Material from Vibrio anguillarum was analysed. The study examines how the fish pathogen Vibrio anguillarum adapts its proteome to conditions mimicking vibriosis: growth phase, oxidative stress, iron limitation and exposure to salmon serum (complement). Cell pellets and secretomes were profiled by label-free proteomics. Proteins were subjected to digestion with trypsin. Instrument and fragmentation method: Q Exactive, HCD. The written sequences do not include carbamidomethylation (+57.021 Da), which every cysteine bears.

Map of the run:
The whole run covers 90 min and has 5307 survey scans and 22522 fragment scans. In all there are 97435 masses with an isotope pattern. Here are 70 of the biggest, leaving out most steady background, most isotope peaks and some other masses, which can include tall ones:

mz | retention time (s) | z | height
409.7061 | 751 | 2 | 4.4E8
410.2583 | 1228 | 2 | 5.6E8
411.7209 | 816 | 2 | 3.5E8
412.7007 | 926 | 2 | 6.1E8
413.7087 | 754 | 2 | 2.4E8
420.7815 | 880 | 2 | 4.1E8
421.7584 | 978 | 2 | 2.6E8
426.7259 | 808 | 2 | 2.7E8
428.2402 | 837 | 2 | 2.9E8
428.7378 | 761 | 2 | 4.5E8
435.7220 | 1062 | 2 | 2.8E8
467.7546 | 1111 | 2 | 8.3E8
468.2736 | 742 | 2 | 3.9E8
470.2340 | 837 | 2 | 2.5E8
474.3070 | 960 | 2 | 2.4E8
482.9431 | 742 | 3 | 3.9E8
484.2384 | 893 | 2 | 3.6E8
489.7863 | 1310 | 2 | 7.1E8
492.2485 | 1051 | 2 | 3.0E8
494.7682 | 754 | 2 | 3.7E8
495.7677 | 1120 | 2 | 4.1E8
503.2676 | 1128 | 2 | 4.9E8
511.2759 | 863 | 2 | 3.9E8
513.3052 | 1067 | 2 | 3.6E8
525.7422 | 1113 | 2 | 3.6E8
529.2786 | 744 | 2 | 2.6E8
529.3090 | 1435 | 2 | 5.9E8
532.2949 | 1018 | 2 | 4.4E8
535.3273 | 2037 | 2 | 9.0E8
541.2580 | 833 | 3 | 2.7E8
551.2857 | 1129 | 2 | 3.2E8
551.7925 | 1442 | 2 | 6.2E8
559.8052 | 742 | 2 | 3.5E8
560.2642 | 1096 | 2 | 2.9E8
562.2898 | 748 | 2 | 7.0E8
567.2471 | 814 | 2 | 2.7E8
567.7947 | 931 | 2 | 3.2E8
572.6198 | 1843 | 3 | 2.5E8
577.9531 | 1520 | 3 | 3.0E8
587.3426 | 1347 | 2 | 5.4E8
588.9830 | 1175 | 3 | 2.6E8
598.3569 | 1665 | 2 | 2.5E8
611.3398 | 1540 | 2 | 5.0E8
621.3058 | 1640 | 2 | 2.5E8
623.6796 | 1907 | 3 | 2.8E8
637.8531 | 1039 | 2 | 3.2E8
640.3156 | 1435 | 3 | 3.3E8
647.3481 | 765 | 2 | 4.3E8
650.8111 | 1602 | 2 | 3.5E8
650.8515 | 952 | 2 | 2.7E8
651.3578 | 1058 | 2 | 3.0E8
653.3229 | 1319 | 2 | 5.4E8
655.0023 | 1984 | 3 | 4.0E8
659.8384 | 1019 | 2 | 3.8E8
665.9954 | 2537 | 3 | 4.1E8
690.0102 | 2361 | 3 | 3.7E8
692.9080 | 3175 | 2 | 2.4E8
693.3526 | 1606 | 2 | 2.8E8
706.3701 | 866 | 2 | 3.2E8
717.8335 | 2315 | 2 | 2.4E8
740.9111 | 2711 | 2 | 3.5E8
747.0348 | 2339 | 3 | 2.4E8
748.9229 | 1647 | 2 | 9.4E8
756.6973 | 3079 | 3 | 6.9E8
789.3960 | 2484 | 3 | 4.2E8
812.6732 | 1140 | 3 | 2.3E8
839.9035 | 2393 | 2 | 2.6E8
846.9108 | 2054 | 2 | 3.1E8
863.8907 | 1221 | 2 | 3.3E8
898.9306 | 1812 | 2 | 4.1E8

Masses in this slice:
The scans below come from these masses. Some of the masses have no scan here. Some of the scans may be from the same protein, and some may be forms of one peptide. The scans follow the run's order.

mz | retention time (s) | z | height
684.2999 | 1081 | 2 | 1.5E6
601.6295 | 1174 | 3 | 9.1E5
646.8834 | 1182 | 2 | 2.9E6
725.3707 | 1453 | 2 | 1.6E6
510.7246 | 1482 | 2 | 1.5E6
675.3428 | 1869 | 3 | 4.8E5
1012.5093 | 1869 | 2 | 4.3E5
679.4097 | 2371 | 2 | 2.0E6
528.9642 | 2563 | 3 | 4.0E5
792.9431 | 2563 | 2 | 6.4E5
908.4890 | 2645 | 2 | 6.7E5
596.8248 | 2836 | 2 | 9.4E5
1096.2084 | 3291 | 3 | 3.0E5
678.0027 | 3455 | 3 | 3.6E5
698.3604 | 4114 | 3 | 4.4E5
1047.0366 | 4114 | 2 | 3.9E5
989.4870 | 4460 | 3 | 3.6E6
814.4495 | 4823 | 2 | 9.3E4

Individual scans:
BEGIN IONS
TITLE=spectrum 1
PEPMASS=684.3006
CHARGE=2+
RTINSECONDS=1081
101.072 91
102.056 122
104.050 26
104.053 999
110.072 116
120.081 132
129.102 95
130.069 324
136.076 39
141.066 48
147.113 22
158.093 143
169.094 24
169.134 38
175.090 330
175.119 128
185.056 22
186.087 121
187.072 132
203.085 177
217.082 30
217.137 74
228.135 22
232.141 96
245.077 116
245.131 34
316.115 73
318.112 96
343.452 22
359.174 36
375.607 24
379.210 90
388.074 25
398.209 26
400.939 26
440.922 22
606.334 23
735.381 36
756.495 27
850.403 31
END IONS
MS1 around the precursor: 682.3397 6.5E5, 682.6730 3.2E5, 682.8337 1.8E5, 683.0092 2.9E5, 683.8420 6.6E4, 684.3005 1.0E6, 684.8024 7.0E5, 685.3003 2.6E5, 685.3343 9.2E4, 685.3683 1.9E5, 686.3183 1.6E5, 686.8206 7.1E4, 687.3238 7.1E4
Proposed peptide: MADEADEQVFGR (prob. 0.99)
Assignments: [(101.072, "imm Q"), (102.056, "imm E"), (104.053, "imm M"), (120.081, "imm F"), (158.093, "y1-NH3+"), (175.090, "a2+"), (175.119, "y1+"), (187.072, "int AD"), (203.085, "b2+"), (217.082, "int DE-CO"), (228.135, "int QV"), (232.141, "y2+"), (245.077, "int DE"), (316.115, "int ADE"), (318.112, "b3+"), (379.210, "y3+"), (606.334, "y5+"), (735.381, "y6+"), (850.403, "y7+")]

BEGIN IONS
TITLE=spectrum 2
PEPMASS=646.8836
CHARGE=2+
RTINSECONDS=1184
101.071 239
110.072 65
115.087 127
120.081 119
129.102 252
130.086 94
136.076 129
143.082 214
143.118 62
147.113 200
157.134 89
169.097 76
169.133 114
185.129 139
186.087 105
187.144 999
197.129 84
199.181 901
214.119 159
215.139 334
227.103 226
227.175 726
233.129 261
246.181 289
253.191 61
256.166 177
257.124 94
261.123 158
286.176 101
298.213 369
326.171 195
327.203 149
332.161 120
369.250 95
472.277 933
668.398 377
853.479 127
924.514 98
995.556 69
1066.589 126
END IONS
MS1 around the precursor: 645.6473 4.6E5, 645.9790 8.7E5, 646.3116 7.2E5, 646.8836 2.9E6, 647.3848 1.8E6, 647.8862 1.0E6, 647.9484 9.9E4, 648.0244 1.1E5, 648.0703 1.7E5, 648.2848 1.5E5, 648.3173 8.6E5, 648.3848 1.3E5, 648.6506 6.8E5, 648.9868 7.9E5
Proposed peptide: LLAAAGQPVPEVK (prob. 0.99)
Assignments: [(101.071, "imm Q"), (115.087, "int AA-CO"), (129.102, "y1-H2O+"), (130.086, "y1-NH3+"), (143.082, "int AA"), (147.113, "y1+"), (157.134, "int LA-CO"), (169.133, "int PV-CO"), (185.129, "int LA"), (186.087, "int GQ"), (197.129, "int PV"), (199.181, "a2+"), (214.119, "int AAA"), (227.103, "int PE"), (227.175, "b2+"), (246.181, "y2+"), (256.166, "int LAA"), (257.124, "int AGQ"), (298.213, "b3+"), (326.171, "int VPE"), (327.203, "int LAAA"), (369.250, "b4+"), (472.277, "y4+"), (668.398, "y6+"), (853.479, "y8+"), (924.514, "y9+"), (995.556, "y10+"), (1066.589, "y11+")]

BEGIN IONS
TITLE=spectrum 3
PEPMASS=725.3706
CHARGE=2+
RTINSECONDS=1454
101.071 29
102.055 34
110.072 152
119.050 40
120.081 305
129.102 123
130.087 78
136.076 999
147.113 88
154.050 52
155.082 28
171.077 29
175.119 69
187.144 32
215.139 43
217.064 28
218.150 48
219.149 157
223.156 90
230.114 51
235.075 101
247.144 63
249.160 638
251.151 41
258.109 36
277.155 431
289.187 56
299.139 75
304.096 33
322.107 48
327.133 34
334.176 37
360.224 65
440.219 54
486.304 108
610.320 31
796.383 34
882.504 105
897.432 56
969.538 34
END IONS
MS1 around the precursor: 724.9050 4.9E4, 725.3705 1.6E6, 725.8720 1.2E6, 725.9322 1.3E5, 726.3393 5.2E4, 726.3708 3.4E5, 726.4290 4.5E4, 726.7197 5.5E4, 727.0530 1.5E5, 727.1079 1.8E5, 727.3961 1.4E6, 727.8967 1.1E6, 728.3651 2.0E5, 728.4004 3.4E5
Proposed peptide: IYYLTADSYAAAK (prob. 0.99)
Assignments: [(129.102, "y1-H2O+"), (130.087, "y1-NH3+"), (136.076, "imm Y"), (147.113, "y1+"), (187.144, "int LT-CO"), (215.139, "int LT"), (218.150, "y2+"), (249.160, "a2+"), (277.155, "b2+"), (289.187, "y3+"), (299.139, "int YY-CO"), (327.133, "int YY"), (360.224, "y4+"), (440.219, "b3+"), (610.320, "y6+"), (796.383, "y8+"), (897.432, "y9+")]

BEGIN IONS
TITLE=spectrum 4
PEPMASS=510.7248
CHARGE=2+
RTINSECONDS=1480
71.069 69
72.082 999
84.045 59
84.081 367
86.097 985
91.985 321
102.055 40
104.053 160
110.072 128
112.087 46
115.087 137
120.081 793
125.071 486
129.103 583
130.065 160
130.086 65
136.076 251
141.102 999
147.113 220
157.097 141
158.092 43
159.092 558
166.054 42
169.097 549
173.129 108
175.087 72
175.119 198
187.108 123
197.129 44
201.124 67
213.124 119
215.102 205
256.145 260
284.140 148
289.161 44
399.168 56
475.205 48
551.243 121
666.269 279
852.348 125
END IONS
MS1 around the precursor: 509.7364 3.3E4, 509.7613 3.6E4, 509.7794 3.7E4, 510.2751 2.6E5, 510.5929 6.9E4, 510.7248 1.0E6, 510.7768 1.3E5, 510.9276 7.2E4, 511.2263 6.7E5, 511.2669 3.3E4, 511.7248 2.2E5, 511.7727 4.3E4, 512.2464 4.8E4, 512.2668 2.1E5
Proposed peptide: APWDMMNR (prob. 0.99)
Assignments: [(104.053, "imm M"), (112.087, "imm R-NH3"), (141.102, "a2+"), (158.092, "y1-NH3+"), (159.092, "imm W"), (169.097, "b2+"), (175.119, "y1+"), (289.161, "y2+"), (399.168, "int PWD"), (475.205, "y7++"), (551.243, "y4+"), (666.269, "y5+"), (852.348, "y6+")]

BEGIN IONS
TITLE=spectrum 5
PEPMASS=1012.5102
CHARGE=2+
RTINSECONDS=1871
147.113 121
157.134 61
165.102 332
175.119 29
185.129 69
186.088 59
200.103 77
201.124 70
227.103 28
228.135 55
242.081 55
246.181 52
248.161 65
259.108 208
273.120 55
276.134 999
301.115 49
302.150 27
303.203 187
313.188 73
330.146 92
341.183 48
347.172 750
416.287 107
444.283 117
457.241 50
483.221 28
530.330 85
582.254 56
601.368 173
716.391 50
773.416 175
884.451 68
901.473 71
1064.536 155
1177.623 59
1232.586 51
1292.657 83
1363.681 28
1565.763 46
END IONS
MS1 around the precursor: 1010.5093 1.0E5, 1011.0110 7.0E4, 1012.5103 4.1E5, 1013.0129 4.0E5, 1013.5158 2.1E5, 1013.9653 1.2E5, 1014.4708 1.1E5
Proposed peptide: FQALSNADLYQGDANLGVK (prob. 0.99)
Assignments: [(147.113, "y1+"), (157.134, "int AL-CO"), (185.129, "int AL"), (186.088, "int NA"), (200.103, "int QA"), (201.124, "int LS"), (228.135, "int NL"), (246.181, "y2+"), (259.108, "b2-NH3+"), (273.120, "int SNA"), (276.134, "b2+"), (301.115, "int NAD"), (303.203, "y3+"), (313.188, "int QAL"), (330.146, "b3-NH3+"), (347.172, "b3+"), (416.287, "y4+"), (530.330, "y5+"), (601.368, "y6+"), (716.391, "y7+"), (773.416, "y8+"), (884.451, "y9-NH3+"), (901.473, "y9+"), (1064.536, "y10+"), (1177.623, "y11+"), (1292.657, "y12+"), (1363.681, "y13+")]

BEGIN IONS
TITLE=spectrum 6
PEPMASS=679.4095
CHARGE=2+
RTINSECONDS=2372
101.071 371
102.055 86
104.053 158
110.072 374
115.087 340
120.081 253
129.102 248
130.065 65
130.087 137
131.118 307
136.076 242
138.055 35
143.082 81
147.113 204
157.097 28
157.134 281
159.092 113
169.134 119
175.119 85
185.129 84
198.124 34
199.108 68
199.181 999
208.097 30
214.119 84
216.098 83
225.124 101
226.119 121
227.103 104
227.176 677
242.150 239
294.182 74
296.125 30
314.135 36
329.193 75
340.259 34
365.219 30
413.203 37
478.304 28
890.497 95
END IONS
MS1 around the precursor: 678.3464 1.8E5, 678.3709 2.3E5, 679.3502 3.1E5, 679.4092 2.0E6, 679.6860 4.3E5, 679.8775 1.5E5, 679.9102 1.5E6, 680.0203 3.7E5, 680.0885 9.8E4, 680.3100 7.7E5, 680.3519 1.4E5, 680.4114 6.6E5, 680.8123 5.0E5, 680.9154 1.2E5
Proposed peptide: IILQPESVLAFK (prob. 0.99)
Assignments: [(101.071, "imm Q"), (102.055, "imm E"), (120.081, "imm F"), (129.102, "y1-H2O+"), (130.087, "y1-NH3+"), (147.113, "y1+"), (199.181, "a2+"), (227.176, "b2+"), (294.182, "y2+"), (296.125, "int PES-H2O"), (314.135, "int PES"), (340.259, "b3+"), (365.219, "y3+"), (413.203, "int PESV"), (478.304, "y4+"), (890.497, "y8+")]

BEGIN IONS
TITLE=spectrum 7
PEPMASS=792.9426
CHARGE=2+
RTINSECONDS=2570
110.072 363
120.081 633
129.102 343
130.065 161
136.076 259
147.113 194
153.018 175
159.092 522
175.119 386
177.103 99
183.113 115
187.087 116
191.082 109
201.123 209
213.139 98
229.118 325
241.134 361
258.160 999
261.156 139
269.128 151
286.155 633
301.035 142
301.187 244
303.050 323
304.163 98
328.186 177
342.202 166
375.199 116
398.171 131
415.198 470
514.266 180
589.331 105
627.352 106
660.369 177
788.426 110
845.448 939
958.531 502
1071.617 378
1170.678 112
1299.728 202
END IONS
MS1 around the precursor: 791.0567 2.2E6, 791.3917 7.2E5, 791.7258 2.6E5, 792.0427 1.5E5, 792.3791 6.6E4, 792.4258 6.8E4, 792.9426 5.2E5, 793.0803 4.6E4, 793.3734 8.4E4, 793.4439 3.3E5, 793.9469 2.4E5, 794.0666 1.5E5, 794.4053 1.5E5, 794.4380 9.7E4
Proposed peptide: WVEVLLGQATLAER (prob. 0.99)
Assignments: [(159.092, "imm W"), (175.119, "y1+"), (201.123, "int VE-CO"), (229.118, "int VE"), (258.160, "a2+"), (286.155, "b2+"), (304.163, "y2+"), (328.186, "int VEV"), (342.202, "int EVL"), (375.199, "y3+"), (415.198, "b3+"), (514.266, "b4+"), (589.331, "y5+"), (627.352, "b5+"), (660.369, "y6+"), (788.426, "y7+"), (845.448, "y8+"), (958.531, "y9+"), (1071.617, "y10+"), (1170.678, "y11+"), (1299.728, "y12+")]

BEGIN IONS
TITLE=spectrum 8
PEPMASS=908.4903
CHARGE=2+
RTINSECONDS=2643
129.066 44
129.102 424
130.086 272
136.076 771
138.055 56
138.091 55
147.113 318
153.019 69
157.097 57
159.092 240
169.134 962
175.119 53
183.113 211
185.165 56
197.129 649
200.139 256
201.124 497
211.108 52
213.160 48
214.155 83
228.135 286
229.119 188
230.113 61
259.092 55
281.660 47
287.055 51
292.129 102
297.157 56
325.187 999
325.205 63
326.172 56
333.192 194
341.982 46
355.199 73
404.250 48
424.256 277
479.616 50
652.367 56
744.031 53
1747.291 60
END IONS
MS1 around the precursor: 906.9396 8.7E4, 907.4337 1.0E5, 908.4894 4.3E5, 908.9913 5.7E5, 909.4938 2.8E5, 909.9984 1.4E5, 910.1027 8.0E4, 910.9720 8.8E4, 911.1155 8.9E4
Proposed peptide: no confident match

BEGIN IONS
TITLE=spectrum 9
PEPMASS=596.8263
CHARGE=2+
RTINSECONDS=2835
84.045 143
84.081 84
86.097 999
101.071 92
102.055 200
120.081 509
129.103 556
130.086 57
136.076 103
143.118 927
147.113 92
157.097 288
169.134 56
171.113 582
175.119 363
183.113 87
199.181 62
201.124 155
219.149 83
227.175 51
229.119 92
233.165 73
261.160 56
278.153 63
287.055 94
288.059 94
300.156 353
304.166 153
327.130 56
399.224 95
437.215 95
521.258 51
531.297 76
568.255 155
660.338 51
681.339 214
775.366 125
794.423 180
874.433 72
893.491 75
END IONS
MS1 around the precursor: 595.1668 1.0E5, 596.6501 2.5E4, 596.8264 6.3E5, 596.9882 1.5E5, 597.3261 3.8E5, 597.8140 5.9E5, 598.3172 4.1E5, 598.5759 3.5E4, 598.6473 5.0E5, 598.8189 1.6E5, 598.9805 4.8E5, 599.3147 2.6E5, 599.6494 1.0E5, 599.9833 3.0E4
Proposed peptide: GIEVILMFDR (prob. 0.99)
Assignments: [(84.045, "imm E-H2O"), (86.097, "imm L/I"), (102.055, "imm E"), (120.081, "imm F"), (143.118, "a2+"), (171.113, "b2+"), (175.119, "y1+"), (199.181, "int IL-CO"), (201.124, "int EV-CO"), (227.175, "int IL"), (229.119, "int EV"), (300.156, "b3+"), (399.224, "b4+"), (437.215, "y3+"), (568.255, "y4+"), (681.339, "y5+"), (794.423, "y6+"), (893.491, "y7+")]

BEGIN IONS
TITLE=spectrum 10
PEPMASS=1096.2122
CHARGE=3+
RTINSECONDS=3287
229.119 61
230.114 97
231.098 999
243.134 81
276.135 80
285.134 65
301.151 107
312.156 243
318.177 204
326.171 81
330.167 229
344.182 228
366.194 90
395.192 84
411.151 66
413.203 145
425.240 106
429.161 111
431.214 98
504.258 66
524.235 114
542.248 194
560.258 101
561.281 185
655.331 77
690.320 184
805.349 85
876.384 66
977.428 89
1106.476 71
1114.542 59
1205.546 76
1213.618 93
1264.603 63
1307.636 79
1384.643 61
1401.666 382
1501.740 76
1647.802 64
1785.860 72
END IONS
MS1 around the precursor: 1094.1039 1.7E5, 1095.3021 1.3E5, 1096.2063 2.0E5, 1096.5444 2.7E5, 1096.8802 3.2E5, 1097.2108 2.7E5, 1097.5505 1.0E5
Proposed peptide: TELSEIAQQFQNIHFVPVVETADEGWNGK (prob. 0.99)
Assignments: [(229.119, "int VE"), (231.098, "b2+"), (243.134, "int EL"), (276.135, "int QF"), (285.134, "int HF"), (301.151, "y3-NH3+"), (312.156, "int ELS-H2O"), (318.177, "y3+"), (326.171, "b3-H2O+"), (330.167, "int ELS"), (344.182, "b3+"), (413.203, "b4-H2O+"), (425.240, "int PVVE"), (431.214, "b4+"), (504.258, "y4+"), (542.248, "b5-H2O+"), (560.258, "b5+"), (561.281, "y5+"), (655.331, "b6-H2O+"), (690.320, "y6+"), (805.349, "y7+"), (876.384, "y8+"), (977.428, "y9+"), (1106.476, "y10+"), (1205.546, "y11+"), (1307.636, "y23++"), (1384.643, "y13-NH3+"), (1401.666, "y13+"), (1647.802, "y15+")]

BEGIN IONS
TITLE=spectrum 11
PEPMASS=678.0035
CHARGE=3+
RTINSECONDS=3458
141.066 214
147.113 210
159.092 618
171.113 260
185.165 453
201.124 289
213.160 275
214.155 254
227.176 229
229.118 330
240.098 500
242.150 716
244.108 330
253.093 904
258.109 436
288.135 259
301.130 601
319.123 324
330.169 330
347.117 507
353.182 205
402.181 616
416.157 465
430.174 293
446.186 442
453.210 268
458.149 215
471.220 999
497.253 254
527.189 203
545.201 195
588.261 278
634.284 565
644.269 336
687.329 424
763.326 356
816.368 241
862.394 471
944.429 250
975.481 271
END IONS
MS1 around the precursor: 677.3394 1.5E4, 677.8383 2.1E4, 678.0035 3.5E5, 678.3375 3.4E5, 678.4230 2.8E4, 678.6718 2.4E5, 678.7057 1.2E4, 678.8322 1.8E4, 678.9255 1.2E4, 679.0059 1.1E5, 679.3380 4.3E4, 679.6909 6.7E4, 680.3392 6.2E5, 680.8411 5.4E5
Proposed peptide: IQCWVEQILVEYHDSI (prob. 0.99)
Assignments: [(159.092, "imm W"), (185.165, "int LV-CO"), (201.124, "y2-H2O+"), (213.160, "int LV"), (214.155, "a2+"), (227.176, "int IL"), (229.118, "int VE"), (240.098, "int EQ-H2O"), (242.150, "b2+"), (253.093, "int HD"), (258.109, "int EQ"), (301.130, "int YH"), (319.123, "int CW-CO"), (347.117, "int CW"), (402.181, "b3+"), (416.157, "int YHD"), (430.174, "int EYH"), (446.186, "int CWV"), (453.210, "y4-H2O+"), (471.220, "y4+"), (545.201, "int EYHD"), (588.261, "b4+"), (634.284, "y5+"), (687.329, "b5+"), (763.326, "y6+"), (816.368, "b6+"), (862.394, "y7+"), (944.429, "b7+"), (975.481, "y8+")]

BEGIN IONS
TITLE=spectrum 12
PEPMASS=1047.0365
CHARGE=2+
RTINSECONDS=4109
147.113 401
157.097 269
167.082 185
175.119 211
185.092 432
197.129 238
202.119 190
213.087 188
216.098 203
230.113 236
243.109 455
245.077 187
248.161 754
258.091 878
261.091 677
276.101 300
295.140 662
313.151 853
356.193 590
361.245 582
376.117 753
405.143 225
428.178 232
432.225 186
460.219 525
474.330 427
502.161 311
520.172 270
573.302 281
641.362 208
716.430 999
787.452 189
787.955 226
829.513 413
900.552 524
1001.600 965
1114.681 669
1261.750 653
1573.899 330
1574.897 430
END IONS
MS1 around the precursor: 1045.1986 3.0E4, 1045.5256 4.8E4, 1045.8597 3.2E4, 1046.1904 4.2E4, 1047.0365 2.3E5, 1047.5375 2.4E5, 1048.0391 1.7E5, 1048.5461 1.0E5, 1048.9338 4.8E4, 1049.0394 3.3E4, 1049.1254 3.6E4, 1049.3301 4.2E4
Proposed peptide: GSMEDPSQFLTAINQLLTK (prob. 0.99)
Assignments: [(147.113, "y1+"), (157.097, "int PS-CO"), (167.082, "int PS-H2O"), (185.092, "int PS"), (213.087, "int DP"), (216.098, "int SQ"), (243.109, "int NQ"), (245.077, "int ED"), (248.161, "y2+"), (258.091, "b3-H2O+"), (261.091, "int ME"), (276.101, "b3+"), (295.140, "int PSQ-H2O"), (313.151, "int PSQ"), (356.193, "int INQ"), (361.245, "y3+"), (376.117, "int MED"), (405.143, "b4+"), (428.178, "int DPSQ"), (460.219, "int PSQF"), (474.330, "y4+"), (502.161, "b5-H2O+"), (520.172, "b5+"), (573.302, "int PSQFL"), (716.430, "y6+"), (787.452, "y14++"), (787.955, "y14++ isotope"), (829.513, "y7+"), (900.552, "y8+"), (1001.600, "y9+"), (1114.681, "y10+"), (1261.750, "y11+"), (1573.899, "y14+"), (1574.897, "y14+ isotope")]

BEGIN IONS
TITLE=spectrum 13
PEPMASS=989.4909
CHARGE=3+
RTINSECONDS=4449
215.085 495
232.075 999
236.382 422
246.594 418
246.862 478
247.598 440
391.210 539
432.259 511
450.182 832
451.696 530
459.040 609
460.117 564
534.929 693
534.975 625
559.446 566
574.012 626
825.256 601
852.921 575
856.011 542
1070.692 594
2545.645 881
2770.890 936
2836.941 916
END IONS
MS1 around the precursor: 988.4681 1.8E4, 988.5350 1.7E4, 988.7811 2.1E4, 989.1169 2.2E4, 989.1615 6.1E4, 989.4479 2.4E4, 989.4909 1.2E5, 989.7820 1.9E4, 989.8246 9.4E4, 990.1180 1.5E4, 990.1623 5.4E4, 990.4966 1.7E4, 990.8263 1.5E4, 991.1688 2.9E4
Proposed peptide: unassigned

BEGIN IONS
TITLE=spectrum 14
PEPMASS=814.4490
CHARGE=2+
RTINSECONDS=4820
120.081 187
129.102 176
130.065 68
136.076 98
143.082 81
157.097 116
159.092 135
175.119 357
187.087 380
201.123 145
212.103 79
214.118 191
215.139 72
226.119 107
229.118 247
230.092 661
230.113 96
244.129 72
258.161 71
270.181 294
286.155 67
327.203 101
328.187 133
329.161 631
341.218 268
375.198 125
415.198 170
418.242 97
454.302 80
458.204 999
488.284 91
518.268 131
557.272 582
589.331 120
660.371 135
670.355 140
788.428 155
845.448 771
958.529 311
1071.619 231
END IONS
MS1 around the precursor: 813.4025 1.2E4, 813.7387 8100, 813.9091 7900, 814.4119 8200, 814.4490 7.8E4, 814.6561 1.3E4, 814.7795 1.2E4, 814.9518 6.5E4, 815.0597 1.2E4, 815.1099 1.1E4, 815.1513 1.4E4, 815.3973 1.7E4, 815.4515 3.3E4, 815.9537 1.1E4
Against scan 7, the neutral mass is about 43.01 Da heavier. Shared peaks include that scan's y1+, y3+, y5+, y6+, y7+, y8+, y9+ and y10+. Shifted by that mass: scan 7's b2+ to 329.161, b3+ to 458.204, b4+ to 557.272, b5+ to 670.355.
Proposed peptide: [+43.0058]-WVEVLLGQATLAER (prob. 0.90)
Assignments: [(159.092, "imm W"), (175.119, "y1+"), (201.123, "int VE-CO"), (215.139, "int TL"), (229.118, "int VE"), (230.092, "b1+"), (286.155, "y2-H2O+"), (328.187, "int VEV"), (329.161, "b2+"), (375.198, "y3+"), (458.204, "b3+"), (488.284, "y4+"), (557.272, "b4+"), (589.331, "y5+"), (660.371, "y6+"), (670.355, "b5+"), (788.428, "y7+"), (845.448, "y8+"), (958.529, "y9+"), (1071.619, "y10+")]

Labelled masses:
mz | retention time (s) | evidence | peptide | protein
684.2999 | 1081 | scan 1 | MADEADEQVFGR | htpG
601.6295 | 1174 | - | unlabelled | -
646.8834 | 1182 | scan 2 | LLAAAGQPVPEVK | htpG
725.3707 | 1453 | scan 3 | IYYLTADSYAAAK | htpG
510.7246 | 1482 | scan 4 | APWDMMNR | htpG
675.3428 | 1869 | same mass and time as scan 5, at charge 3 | FQALSNADLYQGDANLGVK | htpG
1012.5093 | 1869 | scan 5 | FQALSNADLYQGDANLGVK | htpG
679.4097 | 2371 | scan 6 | IILQPESVLAFK | NAD(P)H-flavin reductase (A0AAW4AUA2)
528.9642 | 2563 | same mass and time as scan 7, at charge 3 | WVEVLLGQATLAER | htpG
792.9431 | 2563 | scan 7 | WVEVLLGQATLAER | htpG
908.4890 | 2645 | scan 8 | unlabelled | -
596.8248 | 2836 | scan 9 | GIEVILMFDR | htpG
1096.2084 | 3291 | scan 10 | TELSEIAQQFQNIHFVPVVETADEGWNGK | NAD(P)H-flavin reductase (A0AAW4AUA2)
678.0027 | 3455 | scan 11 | IQCWVEQILVEYHDSI | fldB
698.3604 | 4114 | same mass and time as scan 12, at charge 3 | GSMEDPSQFLTAINQLLTK | htpG
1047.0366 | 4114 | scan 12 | GSMEDPSQFLTAINQLLTK | htpG
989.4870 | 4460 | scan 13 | unlabelled | -
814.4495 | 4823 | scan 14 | [+43.0058]-WVEVLLGQATLAER | htpG

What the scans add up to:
- Scans 1, 2, 3, 4, 5, 7, 9, 12 and 14: 8 peptides of Chaperone protein HtpG (htpG, A0AAW4BCD6). These scans cover residues 53-71, 292-299, 438-450, 462-471, 562-574 and 589-633 of its 635 residues.
- Scans 6 and 10: 2 peptides of NAD(P)H-flavin reductase (EAY07_12035, A0AAW4AUA2). These scans cover residues 20-31 and 152-180 of its 235 residues.